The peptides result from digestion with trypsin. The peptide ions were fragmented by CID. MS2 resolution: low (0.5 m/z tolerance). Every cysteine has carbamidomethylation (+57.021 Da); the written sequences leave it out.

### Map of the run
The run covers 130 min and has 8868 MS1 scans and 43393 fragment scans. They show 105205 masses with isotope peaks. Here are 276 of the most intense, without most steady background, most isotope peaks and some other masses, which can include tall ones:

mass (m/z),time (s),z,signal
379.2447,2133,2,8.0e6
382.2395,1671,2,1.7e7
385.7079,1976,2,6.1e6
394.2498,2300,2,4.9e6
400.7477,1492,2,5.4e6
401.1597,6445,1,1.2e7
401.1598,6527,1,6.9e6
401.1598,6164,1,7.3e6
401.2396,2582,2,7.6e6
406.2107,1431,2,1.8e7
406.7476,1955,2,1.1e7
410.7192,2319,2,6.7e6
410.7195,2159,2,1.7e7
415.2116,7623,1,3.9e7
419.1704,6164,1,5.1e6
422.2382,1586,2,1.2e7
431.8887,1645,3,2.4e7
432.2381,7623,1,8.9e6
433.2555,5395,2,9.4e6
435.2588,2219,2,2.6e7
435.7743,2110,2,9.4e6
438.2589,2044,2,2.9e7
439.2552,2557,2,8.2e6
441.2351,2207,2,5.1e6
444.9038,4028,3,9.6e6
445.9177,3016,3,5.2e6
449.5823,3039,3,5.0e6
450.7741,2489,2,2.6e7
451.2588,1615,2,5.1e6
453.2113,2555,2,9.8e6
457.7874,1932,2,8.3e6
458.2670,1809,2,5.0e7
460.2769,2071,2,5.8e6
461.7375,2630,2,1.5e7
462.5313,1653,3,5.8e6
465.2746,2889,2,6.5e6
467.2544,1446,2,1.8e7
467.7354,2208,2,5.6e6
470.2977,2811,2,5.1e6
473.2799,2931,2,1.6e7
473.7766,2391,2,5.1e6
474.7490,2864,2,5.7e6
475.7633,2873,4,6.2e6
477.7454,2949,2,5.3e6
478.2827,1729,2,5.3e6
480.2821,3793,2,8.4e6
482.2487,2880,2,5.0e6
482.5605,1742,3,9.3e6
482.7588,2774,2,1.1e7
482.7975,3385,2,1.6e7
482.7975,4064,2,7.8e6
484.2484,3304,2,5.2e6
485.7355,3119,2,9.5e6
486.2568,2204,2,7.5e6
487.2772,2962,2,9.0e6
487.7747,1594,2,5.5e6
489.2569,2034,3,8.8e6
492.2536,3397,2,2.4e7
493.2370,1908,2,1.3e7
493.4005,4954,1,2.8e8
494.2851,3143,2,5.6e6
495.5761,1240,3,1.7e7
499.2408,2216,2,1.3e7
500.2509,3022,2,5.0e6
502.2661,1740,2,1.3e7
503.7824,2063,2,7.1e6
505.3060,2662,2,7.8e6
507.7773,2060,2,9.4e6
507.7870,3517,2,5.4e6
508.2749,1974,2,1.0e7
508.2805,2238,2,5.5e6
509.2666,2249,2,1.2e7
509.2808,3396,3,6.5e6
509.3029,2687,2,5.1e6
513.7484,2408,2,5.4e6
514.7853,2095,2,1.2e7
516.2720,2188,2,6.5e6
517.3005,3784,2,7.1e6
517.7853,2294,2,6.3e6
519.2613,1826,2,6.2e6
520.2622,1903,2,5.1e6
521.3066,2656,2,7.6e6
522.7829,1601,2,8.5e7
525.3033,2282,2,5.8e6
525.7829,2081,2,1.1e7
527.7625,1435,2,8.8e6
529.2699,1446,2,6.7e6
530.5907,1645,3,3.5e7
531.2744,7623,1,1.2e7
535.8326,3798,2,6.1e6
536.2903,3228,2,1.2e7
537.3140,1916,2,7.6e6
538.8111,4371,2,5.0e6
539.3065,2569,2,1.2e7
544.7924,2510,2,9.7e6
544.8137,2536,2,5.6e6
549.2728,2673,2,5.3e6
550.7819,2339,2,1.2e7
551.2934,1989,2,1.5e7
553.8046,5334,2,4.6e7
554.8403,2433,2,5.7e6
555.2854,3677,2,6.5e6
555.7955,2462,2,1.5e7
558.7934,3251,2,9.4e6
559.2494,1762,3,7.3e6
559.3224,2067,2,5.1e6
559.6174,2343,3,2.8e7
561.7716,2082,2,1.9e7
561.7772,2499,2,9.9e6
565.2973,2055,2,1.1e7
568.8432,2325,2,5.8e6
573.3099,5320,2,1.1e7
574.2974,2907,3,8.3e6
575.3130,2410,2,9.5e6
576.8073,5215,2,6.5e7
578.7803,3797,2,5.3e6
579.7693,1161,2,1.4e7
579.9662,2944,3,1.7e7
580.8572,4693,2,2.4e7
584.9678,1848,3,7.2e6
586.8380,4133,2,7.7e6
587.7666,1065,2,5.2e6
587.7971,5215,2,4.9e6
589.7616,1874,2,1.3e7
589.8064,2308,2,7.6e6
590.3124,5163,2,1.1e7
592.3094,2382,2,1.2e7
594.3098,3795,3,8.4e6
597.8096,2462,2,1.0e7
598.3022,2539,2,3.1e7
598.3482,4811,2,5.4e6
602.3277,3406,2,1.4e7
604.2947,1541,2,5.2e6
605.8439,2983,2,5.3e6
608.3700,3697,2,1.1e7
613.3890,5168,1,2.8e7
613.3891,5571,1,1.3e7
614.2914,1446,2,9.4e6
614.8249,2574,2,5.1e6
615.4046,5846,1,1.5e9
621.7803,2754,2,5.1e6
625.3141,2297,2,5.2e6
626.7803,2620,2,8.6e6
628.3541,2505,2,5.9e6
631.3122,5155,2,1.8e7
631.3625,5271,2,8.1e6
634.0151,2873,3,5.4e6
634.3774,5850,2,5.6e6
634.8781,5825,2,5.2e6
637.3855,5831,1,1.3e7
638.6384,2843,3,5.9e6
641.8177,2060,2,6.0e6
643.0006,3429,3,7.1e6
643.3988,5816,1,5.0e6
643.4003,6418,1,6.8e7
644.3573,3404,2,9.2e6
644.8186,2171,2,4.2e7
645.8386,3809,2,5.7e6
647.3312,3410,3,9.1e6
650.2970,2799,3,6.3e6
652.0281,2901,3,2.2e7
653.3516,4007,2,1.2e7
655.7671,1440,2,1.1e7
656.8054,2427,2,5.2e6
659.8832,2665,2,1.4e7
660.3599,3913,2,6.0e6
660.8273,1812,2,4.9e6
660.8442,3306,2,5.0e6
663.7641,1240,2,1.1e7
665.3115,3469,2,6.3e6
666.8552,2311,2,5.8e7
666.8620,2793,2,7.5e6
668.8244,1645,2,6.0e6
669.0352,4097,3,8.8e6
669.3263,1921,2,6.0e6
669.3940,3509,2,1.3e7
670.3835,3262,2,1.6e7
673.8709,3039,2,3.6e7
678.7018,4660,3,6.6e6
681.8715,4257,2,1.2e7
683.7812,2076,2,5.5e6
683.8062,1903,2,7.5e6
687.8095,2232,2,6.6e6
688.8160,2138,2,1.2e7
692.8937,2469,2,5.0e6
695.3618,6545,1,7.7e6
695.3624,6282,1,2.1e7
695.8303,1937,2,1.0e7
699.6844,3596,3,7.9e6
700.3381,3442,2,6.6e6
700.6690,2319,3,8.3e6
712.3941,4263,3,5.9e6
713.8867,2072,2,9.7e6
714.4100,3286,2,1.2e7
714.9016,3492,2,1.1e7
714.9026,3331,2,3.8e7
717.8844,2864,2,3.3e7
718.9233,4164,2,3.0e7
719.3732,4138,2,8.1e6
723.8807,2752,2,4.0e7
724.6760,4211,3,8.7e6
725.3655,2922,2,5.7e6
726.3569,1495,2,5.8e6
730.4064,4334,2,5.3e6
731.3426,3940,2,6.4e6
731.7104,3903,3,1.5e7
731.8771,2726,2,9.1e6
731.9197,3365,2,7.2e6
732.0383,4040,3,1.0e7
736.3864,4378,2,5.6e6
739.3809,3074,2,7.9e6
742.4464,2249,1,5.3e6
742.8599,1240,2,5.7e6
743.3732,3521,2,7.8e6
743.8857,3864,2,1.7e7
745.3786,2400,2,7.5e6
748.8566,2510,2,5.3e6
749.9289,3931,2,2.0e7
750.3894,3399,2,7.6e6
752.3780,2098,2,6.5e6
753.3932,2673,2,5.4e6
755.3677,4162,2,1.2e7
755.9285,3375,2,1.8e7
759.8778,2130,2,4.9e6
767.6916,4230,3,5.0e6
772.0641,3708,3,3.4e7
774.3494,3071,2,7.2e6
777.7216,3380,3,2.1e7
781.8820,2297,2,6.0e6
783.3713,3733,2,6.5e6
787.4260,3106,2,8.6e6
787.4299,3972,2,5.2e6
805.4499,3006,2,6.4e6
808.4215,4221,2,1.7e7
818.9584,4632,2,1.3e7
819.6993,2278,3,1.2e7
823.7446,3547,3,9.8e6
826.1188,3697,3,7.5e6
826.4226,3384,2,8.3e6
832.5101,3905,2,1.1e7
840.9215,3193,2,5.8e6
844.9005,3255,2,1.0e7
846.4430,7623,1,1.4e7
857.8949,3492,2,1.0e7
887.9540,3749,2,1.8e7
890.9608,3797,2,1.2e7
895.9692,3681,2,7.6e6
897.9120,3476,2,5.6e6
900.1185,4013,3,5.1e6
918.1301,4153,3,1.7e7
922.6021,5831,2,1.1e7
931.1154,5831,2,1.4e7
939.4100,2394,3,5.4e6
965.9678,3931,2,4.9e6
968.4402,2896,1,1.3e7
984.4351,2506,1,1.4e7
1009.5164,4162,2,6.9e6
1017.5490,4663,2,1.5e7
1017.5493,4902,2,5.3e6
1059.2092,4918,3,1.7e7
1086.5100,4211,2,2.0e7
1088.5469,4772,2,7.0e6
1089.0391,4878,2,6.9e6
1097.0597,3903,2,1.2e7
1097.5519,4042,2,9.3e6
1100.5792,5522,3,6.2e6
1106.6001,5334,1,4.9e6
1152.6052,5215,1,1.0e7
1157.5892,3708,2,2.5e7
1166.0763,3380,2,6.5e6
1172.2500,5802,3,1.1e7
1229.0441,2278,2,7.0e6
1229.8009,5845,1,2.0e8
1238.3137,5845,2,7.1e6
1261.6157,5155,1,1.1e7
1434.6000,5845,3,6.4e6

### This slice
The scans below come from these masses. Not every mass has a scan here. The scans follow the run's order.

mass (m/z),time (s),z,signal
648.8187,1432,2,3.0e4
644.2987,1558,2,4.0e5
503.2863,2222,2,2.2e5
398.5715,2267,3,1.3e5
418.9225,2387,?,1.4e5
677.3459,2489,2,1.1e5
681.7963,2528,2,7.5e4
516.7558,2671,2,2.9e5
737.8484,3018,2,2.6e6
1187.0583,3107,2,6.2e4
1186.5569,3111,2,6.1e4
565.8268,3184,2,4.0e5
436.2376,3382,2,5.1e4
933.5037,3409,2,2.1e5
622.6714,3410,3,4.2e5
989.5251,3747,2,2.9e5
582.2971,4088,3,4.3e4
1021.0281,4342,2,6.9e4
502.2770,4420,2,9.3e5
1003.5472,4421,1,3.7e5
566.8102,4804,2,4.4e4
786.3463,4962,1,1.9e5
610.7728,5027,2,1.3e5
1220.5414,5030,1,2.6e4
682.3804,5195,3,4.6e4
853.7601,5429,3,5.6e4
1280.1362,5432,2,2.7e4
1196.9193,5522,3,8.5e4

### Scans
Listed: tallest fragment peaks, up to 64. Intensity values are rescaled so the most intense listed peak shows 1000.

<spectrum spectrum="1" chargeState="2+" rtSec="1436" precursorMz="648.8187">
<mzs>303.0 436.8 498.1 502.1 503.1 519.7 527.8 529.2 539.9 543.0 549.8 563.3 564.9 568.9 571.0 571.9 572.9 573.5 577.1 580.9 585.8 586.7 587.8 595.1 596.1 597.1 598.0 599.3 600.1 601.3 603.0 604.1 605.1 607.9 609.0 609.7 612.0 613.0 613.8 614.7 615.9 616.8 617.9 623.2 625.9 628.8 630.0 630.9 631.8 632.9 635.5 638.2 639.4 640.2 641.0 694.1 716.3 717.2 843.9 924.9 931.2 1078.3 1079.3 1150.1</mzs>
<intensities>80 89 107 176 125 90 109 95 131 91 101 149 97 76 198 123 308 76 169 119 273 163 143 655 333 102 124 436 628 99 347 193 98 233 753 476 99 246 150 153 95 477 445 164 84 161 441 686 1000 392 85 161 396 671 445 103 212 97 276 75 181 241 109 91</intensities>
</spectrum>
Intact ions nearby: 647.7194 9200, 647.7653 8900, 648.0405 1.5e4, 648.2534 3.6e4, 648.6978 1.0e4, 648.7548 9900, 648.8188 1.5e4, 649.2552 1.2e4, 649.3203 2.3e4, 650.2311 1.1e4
Peptide call: AM[Oxidation]M[Oxidation]SQLTAQGVK 60%
Assignments: 303.0 = y3 | 502.1 = y5 | 603.0 = y6 | 716.3 = y7 | 931.2 = y9 | 1078.3 = y10 | 580.9 = b5 | 694.1 = b6 | 1150.1 = b11 | 639.4 = precursor-H2O++ | 717.2 = y7 iso1 | 1079.3 = y10 iso1

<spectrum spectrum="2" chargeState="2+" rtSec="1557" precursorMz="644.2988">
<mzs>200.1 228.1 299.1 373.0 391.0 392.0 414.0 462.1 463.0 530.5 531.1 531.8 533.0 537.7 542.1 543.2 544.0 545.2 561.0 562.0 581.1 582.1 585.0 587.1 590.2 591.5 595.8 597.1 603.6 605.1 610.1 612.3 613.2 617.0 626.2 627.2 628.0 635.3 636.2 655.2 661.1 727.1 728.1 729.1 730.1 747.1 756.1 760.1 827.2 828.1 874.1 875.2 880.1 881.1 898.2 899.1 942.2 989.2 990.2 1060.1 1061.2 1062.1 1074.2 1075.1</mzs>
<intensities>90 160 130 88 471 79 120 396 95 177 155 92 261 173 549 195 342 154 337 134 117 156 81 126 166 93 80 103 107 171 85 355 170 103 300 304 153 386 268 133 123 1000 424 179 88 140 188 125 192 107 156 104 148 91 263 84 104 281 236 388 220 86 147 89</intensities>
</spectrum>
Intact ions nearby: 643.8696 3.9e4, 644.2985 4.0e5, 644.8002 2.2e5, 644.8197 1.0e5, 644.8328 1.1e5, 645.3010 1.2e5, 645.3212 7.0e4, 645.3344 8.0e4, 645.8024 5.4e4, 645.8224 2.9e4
Peptide call: NLADM[Oxidation]PPDEAAK 99%
Assignments: 533.0 = y5 | 727.1 = y7 | 874.1 = y8 | 989.2 = y9 | 1060.1 = y10 | 587.1 = y11++ | 299.1 = b3 | 414.0 = b4 | 561.0 = b5 | 544.0 = b5-NH3 | 635.3 = precursor-H2O++ | 545.2 = b5-NH3 iso1 | 562.0 = b5 iso1 | 728.1 = y7 iso1 | 875.2 = y8 iso1 | 1061.2 = y10 iso1

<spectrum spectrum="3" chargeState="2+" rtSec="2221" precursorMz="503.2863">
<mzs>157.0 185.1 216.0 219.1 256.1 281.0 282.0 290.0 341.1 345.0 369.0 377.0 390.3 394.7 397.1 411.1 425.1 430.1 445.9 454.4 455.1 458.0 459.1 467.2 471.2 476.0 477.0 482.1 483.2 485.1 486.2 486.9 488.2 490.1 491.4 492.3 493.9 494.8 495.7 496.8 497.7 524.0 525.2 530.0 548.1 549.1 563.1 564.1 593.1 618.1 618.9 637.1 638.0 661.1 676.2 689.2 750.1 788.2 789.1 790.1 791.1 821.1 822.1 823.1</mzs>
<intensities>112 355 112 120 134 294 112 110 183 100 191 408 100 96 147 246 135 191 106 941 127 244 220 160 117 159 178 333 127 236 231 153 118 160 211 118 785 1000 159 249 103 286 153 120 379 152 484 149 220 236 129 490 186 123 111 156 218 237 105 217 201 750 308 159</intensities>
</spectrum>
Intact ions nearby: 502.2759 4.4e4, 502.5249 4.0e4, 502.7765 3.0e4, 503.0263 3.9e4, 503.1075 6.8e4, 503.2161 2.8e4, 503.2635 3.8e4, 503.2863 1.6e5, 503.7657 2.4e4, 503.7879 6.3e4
Peptide call: LAALLM[Oxidation]ETK 99%
Assignments: 377.0 = y3 | 524.0 = y4 | 637.1 = y5 | 750.1 = y6 | 821.1 = y7 | 411.1 = y7++ | 185.1 = b2 | 256.1 = b3 | 369.0 = b4 | 482.1 = b5 | 157.0 = a2 | 493.9 = precursor-H2O++ | 483.2 = b5 iso1 | 638.0 = y5 iso1 | 822.1 = y7 iso1

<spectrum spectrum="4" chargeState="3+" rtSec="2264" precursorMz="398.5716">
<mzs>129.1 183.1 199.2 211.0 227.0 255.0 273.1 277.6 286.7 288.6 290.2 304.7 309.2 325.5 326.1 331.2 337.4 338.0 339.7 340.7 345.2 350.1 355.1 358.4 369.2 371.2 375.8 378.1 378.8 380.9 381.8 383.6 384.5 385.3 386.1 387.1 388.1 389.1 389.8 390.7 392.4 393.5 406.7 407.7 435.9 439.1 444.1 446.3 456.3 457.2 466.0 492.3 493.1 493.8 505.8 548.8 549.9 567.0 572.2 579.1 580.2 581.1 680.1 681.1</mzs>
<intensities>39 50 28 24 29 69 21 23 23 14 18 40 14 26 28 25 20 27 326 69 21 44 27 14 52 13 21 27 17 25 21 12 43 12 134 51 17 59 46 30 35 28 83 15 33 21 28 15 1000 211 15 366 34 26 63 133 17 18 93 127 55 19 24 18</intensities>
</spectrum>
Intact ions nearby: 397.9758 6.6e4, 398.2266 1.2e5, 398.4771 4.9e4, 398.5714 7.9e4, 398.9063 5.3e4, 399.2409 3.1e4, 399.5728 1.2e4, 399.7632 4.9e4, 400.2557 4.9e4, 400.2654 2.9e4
Peptide call: PLLDQLKPGGR 99%
Assignments: 386.1 = y4 | 435.9 = y8++ | 492.3 = y9++ | 548.8 = y10++ | 211.0 = b2

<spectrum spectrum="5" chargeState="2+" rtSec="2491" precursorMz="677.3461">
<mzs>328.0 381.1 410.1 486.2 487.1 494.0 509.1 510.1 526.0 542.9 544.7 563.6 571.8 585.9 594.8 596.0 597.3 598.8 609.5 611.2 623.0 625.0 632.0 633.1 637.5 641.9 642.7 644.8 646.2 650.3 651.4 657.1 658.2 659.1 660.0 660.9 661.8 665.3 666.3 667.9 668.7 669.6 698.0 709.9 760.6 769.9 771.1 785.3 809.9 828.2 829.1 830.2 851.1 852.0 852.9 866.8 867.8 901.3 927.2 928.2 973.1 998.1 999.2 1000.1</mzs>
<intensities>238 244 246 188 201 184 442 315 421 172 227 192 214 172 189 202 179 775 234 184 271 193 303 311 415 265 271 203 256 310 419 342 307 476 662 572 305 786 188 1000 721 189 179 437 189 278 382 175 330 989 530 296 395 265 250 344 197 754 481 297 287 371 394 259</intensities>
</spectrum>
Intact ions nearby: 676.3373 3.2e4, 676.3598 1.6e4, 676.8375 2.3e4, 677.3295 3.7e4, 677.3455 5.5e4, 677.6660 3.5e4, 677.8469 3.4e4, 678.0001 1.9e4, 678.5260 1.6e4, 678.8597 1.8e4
Peptide call: ANAVAVGNYLM[Oxidation]SK 99%
Assignments: 381.1 = y3 | 494.0 = y4 | 657.1 = y5 | 771.1 = y6 | 828.2 = y7 | 927.2 = y8 | 998.1 = y9 | 526.0 = b6 | 973.1 = b10 | 328.0 = a4 | 667.9 = precursor-H2O++ | 829.1 = y7 iso1 | 928.2 = y8 iso1

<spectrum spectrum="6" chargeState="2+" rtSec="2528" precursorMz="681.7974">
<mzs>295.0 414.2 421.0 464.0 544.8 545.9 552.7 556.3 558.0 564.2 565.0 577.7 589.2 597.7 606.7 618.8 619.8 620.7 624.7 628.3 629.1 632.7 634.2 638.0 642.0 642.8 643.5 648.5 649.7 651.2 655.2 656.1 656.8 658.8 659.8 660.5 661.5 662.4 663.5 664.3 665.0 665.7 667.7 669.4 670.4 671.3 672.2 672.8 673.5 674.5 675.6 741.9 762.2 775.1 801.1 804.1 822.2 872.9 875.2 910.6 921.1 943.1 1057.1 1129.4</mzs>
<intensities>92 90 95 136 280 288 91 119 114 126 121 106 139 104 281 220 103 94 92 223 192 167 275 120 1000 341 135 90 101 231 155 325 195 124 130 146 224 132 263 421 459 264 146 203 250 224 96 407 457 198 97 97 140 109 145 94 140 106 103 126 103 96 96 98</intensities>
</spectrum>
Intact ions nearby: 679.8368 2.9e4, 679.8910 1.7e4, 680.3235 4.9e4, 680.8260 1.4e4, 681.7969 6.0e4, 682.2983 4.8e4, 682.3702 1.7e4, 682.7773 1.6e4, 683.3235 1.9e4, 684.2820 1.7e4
Peptide call: none found

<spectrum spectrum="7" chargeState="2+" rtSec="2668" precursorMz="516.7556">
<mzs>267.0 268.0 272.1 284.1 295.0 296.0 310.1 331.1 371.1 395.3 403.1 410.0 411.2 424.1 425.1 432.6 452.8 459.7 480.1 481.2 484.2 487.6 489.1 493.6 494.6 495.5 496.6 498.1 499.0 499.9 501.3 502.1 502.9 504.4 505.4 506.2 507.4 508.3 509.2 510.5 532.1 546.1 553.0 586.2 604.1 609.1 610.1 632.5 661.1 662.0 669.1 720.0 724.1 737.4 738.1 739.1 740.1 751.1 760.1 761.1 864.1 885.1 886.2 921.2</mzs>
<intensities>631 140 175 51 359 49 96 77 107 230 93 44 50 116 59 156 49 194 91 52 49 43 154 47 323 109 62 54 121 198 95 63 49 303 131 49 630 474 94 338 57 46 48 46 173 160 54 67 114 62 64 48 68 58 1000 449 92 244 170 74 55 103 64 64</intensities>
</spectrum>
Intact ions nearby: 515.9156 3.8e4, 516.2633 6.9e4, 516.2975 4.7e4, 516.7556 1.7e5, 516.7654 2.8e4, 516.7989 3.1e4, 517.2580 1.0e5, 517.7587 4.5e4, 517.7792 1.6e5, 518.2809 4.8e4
Peptide call: FFEEGIYK 90%
Assignments: 310.1 = y2 | 480.1 = y4 | 609.1 = y5 | 738.1 = y6 | 885.1 = y7 | 295.0 = b2 | 424.1 = b3 | 553.0 = b4 | 267.0 = a2 | 507.4 = precursor-H2O++ | 739.1 = y6 iso1

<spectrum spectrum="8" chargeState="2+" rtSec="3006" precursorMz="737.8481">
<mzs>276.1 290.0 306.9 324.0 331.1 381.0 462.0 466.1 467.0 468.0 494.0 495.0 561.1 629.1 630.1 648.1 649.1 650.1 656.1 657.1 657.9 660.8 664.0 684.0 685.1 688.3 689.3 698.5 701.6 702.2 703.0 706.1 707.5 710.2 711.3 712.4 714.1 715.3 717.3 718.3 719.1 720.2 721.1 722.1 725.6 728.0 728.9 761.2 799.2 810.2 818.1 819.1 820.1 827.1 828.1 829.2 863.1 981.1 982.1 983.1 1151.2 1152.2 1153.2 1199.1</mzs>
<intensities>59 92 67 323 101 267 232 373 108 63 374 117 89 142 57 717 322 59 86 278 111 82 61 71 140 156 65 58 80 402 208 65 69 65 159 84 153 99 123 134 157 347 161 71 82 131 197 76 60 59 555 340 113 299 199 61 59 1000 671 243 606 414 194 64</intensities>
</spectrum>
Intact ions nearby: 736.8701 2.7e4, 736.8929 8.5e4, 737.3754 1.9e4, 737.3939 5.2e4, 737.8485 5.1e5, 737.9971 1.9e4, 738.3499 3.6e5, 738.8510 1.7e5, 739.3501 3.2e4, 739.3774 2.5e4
Peptide call: YCGIYGISVGEEK 99%
Assignments: 276.1 = y2 | 462.0 = y4 | 561.1 = y5 | 648.1 = y6 | 761.2 = y7 | 818.1 = y8 | 981.1 = y9 | 1151.2 = y11 | 656.1 = y12++ | 324.0 = b2 | 494.0 = b4 | 657.1 = b5 | 714.1 = b6 | 827.1 = b7 | 306.9 = b2-NH3 | 466.1 = a4 | 629.1 = a5 | 799.2 = a7 | 381.0 = b3 or y7++ | 728.9 = precursor-H2O++ | 495.0 = b4 iso1 | 649.1 = y6 iso1 | 657.9 = b5 iso1 | 819.1 = y8 iso1 | 828.1 = b7 iso1 | 982.1 = y9 iso1 | 1152.2 = y11 iso1

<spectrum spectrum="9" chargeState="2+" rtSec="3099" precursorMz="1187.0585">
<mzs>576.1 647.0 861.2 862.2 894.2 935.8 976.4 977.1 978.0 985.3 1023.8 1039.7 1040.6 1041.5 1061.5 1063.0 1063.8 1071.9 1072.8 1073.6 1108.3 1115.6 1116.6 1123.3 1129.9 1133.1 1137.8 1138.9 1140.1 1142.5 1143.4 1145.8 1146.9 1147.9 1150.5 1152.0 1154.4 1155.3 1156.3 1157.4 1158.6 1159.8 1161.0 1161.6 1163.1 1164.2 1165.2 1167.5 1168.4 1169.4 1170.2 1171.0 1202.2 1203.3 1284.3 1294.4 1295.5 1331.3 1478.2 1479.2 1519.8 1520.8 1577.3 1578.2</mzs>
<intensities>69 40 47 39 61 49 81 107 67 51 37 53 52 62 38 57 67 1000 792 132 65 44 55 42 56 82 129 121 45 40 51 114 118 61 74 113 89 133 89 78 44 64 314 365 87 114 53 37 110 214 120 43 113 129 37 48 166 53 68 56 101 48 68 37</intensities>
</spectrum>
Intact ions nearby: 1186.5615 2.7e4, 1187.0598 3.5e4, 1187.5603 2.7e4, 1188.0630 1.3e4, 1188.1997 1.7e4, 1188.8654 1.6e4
Peptide call: NDPPSGNIVM[Oxidation]EPEDTLAGGSISR at M+1 99%
Assignments: 576.1 = y6 | 647.0 = y7 | 861.2 = y9 | 976.4 = y10 | 1202.2 = y12 | 1331.3 = y13 | 1071.9 = y21++ | 894.2 = b9 | 1170.2 = b11 | 1171.0 = b11 iso1

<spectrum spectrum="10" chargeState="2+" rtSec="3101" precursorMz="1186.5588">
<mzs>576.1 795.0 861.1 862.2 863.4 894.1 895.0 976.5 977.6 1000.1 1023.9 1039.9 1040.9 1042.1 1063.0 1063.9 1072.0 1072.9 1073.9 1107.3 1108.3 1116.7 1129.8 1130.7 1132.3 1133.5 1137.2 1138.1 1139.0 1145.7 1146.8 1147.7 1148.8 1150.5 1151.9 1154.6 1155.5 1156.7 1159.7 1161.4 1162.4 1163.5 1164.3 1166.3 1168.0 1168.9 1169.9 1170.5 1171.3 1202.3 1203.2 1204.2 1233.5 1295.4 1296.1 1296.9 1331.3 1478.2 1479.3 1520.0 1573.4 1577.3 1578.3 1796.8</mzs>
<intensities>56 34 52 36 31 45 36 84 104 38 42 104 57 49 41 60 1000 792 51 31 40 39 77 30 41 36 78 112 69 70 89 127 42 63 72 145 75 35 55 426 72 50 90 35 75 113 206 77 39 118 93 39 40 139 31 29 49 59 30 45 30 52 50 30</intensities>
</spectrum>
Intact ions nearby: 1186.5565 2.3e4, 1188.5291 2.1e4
Peptide call: NDPPSGNIVM[Oxidation]EPEDTLAGGSISR 90%
Assignments: 576.1 = y6 | 976.5 = y10 | 1072.0 = y21++ | 1129.8 = y22++ | 1170.5 = b11 | 1796.8 = b17

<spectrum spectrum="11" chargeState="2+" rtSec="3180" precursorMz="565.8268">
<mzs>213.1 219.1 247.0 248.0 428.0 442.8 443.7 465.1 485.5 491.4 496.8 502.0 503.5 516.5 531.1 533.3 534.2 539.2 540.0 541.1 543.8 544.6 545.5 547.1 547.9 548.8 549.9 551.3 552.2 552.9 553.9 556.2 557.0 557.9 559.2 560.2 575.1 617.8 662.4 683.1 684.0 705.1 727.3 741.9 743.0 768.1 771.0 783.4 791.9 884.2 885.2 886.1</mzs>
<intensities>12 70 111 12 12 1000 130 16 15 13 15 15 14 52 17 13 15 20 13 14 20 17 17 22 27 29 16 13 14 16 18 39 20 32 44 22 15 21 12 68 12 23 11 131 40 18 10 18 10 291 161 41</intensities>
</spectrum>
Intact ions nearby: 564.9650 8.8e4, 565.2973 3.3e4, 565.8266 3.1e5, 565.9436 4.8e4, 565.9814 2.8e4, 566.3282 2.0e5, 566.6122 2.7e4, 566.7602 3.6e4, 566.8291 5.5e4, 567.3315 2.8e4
Peptide call: unknown

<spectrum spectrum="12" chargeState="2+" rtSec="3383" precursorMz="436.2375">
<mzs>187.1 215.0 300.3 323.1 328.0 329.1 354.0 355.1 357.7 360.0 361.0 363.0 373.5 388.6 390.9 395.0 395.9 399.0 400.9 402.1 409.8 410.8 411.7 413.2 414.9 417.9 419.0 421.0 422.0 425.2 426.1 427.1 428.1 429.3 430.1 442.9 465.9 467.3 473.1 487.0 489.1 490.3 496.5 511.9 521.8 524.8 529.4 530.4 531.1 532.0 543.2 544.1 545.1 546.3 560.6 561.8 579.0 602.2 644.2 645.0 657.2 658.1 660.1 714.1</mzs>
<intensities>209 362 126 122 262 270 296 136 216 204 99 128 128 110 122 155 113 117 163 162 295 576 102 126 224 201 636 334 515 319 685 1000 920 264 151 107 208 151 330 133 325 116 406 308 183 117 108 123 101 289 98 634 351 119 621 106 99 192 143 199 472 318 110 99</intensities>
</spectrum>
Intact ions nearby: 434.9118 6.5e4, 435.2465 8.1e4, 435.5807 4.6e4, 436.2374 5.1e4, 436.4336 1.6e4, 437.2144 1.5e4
Peptide call: VDIALFGH 45%; alternatively VDIAIFGH 45%
Assignments (first sequence): 360.0 = y3 | 473.1 = y4 | 544.1 = y5 | 657.2 = y6 | 215.0 = b2 | 328.0 = b3 | 399.0 = b4 | 427.1 = precursor-H2O++

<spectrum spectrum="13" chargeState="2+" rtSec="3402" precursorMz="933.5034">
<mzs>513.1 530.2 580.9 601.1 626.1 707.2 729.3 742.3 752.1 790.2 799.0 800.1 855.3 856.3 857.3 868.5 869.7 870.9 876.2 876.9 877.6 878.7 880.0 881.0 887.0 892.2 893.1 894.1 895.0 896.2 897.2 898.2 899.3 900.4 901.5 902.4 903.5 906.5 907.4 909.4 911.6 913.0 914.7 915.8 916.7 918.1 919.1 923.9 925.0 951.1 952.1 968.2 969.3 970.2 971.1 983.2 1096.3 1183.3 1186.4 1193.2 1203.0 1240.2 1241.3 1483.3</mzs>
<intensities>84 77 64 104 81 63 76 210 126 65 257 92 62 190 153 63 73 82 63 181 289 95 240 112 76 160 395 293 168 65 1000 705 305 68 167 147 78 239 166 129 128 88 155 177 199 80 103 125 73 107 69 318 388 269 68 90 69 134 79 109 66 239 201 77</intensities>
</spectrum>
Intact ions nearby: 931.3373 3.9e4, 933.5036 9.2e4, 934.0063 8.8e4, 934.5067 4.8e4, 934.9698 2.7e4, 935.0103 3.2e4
Peptide call: IGVIGWGSQAPAQAQNLR 99%
Assignments: 530.2 = y4 | 601.1 = y5 | 729.3 = y6 | 897.2 = y8 | 968.2 = y9 | 1096.3 = y10 | 1183.3 = y11 | 1240.2 = y12 | 799.0 = y15++ | 876.9 = y17++ | 626.1 = b6 | 969.3 = b10 | 513.1 = y4-NH3 | 752.1 = b8-H2O | 742.3 = y14++ or a8 | 970.2 = b10 iso1 | 1241.3 = y12 iso1

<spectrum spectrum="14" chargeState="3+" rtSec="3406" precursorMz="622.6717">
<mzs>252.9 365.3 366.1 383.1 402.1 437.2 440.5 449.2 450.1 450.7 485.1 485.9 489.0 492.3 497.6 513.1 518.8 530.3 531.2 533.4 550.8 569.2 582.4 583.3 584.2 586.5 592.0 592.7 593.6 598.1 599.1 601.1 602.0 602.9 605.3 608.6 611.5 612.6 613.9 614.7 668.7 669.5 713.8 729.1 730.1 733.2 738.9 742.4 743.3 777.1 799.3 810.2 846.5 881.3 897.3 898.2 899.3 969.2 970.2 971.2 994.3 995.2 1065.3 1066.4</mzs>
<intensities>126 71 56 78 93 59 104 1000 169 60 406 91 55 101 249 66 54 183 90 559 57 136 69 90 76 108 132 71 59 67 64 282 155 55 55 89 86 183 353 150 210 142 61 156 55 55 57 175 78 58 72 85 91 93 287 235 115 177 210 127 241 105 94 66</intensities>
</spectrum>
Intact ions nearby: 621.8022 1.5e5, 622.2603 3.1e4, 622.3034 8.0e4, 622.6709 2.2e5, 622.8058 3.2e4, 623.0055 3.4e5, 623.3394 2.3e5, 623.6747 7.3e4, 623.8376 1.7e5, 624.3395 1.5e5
Same neutral mass as scan 13, in a different charge state and at about the same time. Shared peaks include scan 13's b10, y4, y5, y6 and y8.
Peptide call: IGVIGWGSQAPAQAQNLR 99%
Assignments: 402.1 = y3 | 530.3 = y4 | 601.1 = y5 | 729.1 = y6 | 897.3 = y8 | 592.0 = y11++ | 713.8 = y13++ | 742.4 = y14++ | 383.1 = b4 | 969.2 = b10 | 533.4 = b11++ | 569.2 = b12++ | 668.7 = b14++ | 846.5 = b17++ | 513.1 = y4-NH3 | 598.1 = a6 | 485.1 = b10++ or y9++ | 730.1 = y6 iso1

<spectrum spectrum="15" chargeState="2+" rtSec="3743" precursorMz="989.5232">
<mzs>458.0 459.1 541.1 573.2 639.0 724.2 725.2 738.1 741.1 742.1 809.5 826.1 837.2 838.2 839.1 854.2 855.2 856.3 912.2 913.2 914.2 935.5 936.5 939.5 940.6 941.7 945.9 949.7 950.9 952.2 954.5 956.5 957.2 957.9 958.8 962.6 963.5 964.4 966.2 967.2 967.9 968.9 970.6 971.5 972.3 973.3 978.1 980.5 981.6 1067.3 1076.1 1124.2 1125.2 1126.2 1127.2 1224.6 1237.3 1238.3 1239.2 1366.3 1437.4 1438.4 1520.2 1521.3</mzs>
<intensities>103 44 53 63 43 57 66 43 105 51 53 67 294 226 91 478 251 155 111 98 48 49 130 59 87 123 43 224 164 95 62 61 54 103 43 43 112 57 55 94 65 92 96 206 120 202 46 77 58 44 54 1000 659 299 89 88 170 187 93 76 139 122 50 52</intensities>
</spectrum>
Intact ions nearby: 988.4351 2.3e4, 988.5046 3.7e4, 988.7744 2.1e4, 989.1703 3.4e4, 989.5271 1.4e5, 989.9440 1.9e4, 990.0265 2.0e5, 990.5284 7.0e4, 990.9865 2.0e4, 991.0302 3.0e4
Peptide call: VVENVAELPDPELDPTIK 99%
Assignments: 458.0 = y4 | 573.2 = y5 | 912.2 = y8 | 1124.2 = y10 | 1237.3 = y11 | 1437.4 = y13 | 541.1 = b5 | 741.1 = b7 | 854.2 = b8 | 724.2 = b7-NH3 | 837.2 = b8-NH3 | 980.5 = precursor-H2O++ | 742.1 = b7 iso1 | 855.2 = b8 iso1 | 1125.2 = y10 iso1 | 1438.4 = y13 iso1

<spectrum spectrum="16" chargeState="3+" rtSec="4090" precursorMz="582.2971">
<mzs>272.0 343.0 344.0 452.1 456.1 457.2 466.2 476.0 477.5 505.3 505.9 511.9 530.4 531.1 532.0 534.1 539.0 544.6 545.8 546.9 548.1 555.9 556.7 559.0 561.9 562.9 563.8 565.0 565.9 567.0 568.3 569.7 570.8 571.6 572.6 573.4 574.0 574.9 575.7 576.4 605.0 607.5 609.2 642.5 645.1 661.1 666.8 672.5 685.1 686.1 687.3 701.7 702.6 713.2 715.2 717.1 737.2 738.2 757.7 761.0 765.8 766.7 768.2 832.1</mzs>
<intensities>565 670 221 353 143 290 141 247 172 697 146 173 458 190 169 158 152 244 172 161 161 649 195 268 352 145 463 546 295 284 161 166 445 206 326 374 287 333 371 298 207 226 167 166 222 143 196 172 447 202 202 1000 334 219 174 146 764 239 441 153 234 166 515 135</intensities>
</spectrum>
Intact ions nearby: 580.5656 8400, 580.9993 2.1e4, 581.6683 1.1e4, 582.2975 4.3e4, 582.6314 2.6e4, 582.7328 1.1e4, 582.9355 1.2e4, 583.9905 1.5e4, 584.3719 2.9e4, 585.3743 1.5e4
Peptide call: IEEALEFAQEELAPR 50%; alternatively LEEALEFAQEELAPR 50%
Assignments (first sequence): 272.0 = y2 | 343.0 = y3 | 456.1 = y4 | 457.2 = y8++ | 530.4 = y9++ | 687.3 = y12++ | 685.1 = b6 | 452.1 = b8++ | 645.1 = b11++ | 701.7 = b12++ | 737.2 = b13++ | 576.4 = precursor-H2O+++ | 686.1 = b6 iso1

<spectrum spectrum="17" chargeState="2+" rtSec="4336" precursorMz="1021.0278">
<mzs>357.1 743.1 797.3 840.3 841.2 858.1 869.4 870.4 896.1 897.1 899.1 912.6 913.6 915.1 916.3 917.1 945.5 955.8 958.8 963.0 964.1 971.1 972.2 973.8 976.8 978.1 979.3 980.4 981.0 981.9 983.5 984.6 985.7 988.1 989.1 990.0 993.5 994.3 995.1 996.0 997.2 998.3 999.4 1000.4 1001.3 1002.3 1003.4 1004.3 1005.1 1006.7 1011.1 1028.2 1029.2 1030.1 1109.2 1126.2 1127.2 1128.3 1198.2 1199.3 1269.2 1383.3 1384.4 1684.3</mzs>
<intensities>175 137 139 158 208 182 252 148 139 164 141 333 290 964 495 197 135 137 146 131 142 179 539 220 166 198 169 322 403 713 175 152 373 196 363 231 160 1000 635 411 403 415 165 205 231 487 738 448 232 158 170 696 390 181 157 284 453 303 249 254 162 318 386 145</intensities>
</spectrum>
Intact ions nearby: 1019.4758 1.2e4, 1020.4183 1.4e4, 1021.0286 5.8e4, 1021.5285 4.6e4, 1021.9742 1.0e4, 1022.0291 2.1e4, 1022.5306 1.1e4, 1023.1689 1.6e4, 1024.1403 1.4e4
Peptide call: unknown

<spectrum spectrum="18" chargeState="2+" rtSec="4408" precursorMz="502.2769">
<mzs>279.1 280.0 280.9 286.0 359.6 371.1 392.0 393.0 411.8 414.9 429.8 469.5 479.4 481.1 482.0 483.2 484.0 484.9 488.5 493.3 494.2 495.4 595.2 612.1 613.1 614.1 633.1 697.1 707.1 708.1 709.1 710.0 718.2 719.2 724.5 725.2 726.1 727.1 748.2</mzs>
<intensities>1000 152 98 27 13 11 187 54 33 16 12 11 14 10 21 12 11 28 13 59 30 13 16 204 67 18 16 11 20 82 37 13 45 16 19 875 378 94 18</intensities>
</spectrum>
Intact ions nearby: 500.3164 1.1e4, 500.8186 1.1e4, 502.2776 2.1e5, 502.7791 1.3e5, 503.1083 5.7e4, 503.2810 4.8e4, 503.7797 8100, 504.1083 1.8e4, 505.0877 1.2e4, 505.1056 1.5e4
Peptide call: AALDQLLPY 98%
Assignments: 279.1 = y2 | 392.0 = y3 | 612.1 = b6 | 725.2 = b7 | 482.0 = b5-NH3 | 708.1 = b7-NH3 | 493.3 = precursor-H2O++ | 393.0 = y3 iso1 | 613.1 = b6 iso1 | 709.1 = b7-NH3 iso1 | 726.1 = b7 iso1

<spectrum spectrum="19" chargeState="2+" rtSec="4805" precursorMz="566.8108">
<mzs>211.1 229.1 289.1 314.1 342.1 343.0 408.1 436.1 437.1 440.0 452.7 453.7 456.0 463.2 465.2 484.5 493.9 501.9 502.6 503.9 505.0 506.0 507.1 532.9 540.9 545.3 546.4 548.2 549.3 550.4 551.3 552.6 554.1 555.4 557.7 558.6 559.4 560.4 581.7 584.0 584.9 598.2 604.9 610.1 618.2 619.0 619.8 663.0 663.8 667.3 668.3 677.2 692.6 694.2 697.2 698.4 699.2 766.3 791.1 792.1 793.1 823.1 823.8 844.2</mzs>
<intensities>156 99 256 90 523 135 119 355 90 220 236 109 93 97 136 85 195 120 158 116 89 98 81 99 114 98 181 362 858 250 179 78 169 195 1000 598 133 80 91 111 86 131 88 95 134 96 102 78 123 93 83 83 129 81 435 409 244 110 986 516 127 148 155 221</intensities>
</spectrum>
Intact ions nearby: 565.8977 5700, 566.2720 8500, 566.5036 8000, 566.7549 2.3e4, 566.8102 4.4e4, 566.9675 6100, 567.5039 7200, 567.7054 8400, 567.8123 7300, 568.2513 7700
Peptide call: [Acetyl]-SVLNQLFNR 99%
Assignments: 289.1 = y2 | 436.1 = y3 | 549.3 = y4 | 677.2 = y5 | 791.1 = y6 | 229.1 = b2 | 342.1 = b3 | 697.2 = b6 | 844.2 = b7 | 211.1 = b2-H2O | 314.1 = a3 | 557.7 = precursor-H2O++ | 437.1 = y3 iso1 | 550.4 = y4 iso1 | 792.1 = y6 iso1

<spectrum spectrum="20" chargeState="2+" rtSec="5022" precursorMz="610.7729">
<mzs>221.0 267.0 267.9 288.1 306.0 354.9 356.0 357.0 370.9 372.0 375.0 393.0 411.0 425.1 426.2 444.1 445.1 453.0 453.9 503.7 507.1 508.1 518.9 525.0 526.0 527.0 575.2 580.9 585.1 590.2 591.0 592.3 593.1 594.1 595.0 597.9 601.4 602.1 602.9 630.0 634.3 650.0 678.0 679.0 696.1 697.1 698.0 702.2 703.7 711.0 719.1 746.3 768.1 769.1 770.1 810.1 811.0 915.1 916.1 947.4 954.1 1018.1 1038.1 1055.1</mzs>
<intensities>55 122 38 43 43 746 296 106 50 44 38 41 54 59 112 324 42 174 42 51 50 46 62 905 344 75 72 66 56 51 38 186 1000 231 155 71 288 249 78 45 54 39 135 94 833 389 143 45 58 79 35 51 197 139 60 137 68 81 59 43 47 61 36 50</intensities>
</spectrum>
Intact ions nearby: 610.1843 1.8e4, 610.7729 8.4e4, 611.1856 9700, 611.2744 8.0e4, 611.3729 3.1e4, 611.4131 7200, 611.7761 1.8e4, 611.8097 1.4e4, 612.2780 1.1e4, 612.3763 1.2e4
Peptide call: ASFFGWNGSTF 99%
Assignments: 267.0 = y2 | 411.0 = y4 | 525.0 = y5 | 711.0 = y6 | 768.1 = y7 | 915.1 = y8 | 306.0 = b3 | 453.0 = b4 | 696.1 = b6 | 810.1 = b7 | 954.1 = b9 | 1055.1 = b10 | 393.0 = y4-H2O | 678.0 = b6-H2O | 425.1 = a4 | 601.4 = precursor-H2O++ | 453.9 = b4 iso1 | 526.0 = y5 iso1 | 697.1 = b6 iso1 | 811.0 = b7 iso1 | 916.1 = y8 iso1

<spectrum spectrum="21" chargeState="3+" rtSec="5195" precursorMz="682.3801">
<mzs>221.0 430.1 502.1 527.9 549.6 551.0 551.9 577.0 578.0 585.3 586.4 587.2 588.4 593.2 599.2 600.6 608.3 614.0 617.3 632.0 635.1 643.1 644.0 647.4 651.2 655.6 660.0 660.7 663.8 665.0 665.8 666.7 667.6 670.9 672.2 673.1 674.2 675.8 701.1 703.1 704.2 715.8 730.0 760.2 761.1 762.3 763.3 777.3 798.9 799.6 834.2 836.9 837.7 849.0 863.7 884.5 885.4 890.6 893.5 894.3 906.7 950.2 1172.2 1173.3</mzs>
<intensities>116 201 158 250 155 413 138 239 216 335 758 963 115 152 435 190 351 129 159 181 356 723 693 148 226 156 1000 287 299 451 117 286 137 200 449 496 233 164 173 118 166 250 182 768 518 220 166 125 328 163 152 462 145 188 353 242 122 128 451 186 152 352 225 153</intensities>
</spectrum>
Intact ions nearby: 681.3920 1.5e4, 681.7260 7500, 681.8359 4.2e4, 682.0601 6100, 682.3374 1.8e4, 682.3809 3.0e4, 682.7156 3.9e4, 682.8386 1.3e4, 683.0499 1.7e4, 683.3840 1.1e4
Peptide call: LYAAICAAPAVALGSWGLLK 90%
Assignments: 430.1 = y4 | 760.2 = y7 | 502.1 = b10++ | 587.2 = b12++ | 643.1 = b13++ | 672.2 = b14++ | 715.8 = b15++ | 836.9 = b17++ | 893.5 = b18++ | 950.2 = b19++ | 799.6 = b16-H2O++

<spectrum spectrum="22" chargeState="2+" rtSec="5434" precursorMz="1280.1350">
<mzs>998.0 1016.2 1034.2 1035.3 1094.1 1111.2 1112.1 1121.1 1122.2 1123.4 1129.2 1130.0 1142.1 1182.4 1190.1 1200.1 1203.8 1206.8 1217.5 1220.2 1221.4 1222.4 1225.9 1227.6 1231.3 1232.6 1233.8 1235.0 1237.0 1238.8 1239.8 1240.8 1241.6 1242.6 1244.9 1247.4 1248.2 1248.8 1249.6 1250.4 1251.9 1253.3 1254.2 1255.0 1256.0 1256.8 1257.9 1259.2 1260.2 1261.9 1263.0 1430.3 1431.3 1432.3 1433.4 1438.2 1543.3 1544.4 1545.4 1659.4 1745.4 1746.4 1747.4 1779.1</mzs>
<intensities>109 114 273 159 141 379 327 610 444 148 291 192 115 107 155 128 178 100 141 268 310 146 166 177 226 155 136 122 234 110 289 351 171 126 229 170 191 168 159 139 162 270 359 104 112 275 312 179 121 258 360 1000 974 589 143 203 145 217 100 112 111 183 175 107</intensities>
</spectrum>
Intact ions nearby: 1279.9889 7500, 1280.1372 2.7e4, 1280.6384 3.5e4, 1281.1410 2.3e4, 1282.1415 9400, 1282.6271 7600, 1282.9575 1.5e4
Peptide call: SYFTDSLSDLPIVSGEEGNLFIR 90%
Assignments: 1034.2 = y9 | 1121.1 = y10 | 1220.2 = y11 | 1430.3 = y13 | 1129.2 = b10 | 1438.2 = b13 | 998.0 = b9-H2O | 1111.2 = b10-H2O | 1016.2 = b9 or y9-H2O | 1035.3 = y9 iso1 | 1112.1 = b10-H2O iso1 | 1122.2 = y10 iso1 | 1130.0 = b10 iso1 | 1431.3 = y13 iso1

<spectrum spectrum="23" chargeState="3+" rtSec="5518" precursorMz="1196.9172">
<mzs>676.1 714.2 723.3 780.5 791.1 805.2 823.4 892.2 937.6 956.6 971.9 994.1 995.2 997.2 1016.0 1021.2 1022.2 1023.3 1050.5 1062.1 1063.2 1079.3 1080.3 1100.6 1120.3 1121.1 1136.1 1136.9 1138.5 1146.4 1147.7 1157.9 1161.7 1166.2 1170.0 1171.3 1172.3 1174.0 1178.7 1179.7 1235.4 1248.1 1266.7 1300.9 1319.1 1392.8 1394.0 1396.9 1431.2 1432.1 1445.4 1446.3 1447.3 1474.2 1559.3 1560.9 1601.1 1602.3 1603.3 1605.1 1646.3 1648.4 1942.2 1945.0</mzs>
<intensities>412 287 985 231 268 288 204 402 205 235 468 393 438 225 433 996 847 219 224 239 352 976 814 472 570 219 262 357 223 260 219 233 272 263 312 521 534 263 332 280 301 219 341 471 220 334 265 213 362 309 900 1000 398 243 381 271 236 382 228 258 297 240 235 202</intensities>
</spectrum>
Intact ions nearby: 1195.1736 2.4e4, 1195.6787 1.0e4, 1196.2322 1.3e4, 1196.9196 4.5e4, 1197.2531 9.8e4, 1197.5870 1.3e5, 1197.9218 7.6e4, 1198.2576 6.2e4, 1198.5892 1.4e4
Peptide call: SYNYNYGQAGEALGLDLLSNPDLVETDPVVSFK 90%
Assignments: 676.1 = y6 | 791.1 = y7 | 892.2 = y8 | 1021.2 = y9 | 1120.3 = y10 | 1445.4 = y13 | 723.3 = y13++ | 994.1 = y18++ | 1079.3 = y20++ | 1136.1 = y21++ | 1171.3 = y22++ | 1392.8 = y27++ | 1474.2 = y28++ | 971.9 = b18++ | 1178.7 = b22++ | 1235.4 = b23++ | 1605.1 = b30++ | 1648.4 = b31++ | 1121.1 = y10 iso1 | 1446.3 = y13 iso1

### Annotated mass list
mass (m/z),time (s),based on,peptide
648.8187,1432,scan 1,AM[Oxidation]M[Oxidation]SQLTAQGVK (uncertain)
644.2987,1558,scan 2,NLADM[Oxidation]PPDEAAK
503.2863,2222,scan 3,LAALLM[Oxidation]ETK
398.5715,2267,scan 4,PLLDQLKPGGR
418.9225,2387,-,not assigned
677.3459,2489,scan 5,ANAVAVGNYLM[Oxidation]SK
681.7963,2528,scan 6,not assigned
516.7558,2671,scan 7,FFEEGIYK
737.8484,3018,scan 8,YCGIYGISVGEEK
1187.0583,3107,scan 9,NDPPSGNIVM[Oxidation]EPEDTLAGGSISR at M+1
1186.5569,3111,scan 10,NDPPSGNIVM[Oxidation]EPEDTLAGGSISR
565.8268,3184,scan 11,not assigned
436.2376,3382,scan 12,VDIALFGH (I or L uncertain)
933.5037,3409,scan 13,IGVIGWGSQAPAQAQNLR
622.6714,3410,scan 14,IGVIGWGSQAPAQAQNLR
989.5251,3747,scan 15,VVENVAELPDPELDPTIK
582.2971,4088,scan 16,IEEALEFAQEELAPR (I or L uncertain)
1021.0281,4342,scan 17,not assigned
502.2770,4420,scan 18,AALDQLLPY
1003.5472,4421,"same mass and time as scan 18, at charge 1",AALDQLLPY
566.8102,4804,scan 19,[Acetyl]-SVLNQLFNR
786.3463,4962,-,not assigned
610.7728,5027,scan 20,ASFFGWNGSTF
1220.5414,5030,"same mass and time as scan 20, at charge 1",ASFFGWNGSTF
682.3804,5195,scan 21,LYAAICAAPAVALGSWGLLK
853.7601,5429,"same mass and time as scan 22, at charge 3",SYFTDSLSDLPIVSGEEGNLFIR
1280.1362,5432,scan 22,SYFTDSLSDLPIVSGEEGNLFIR
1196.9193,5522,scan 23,SYNYNYGQAGEALGLDLLSNPDLVETDPVVSFK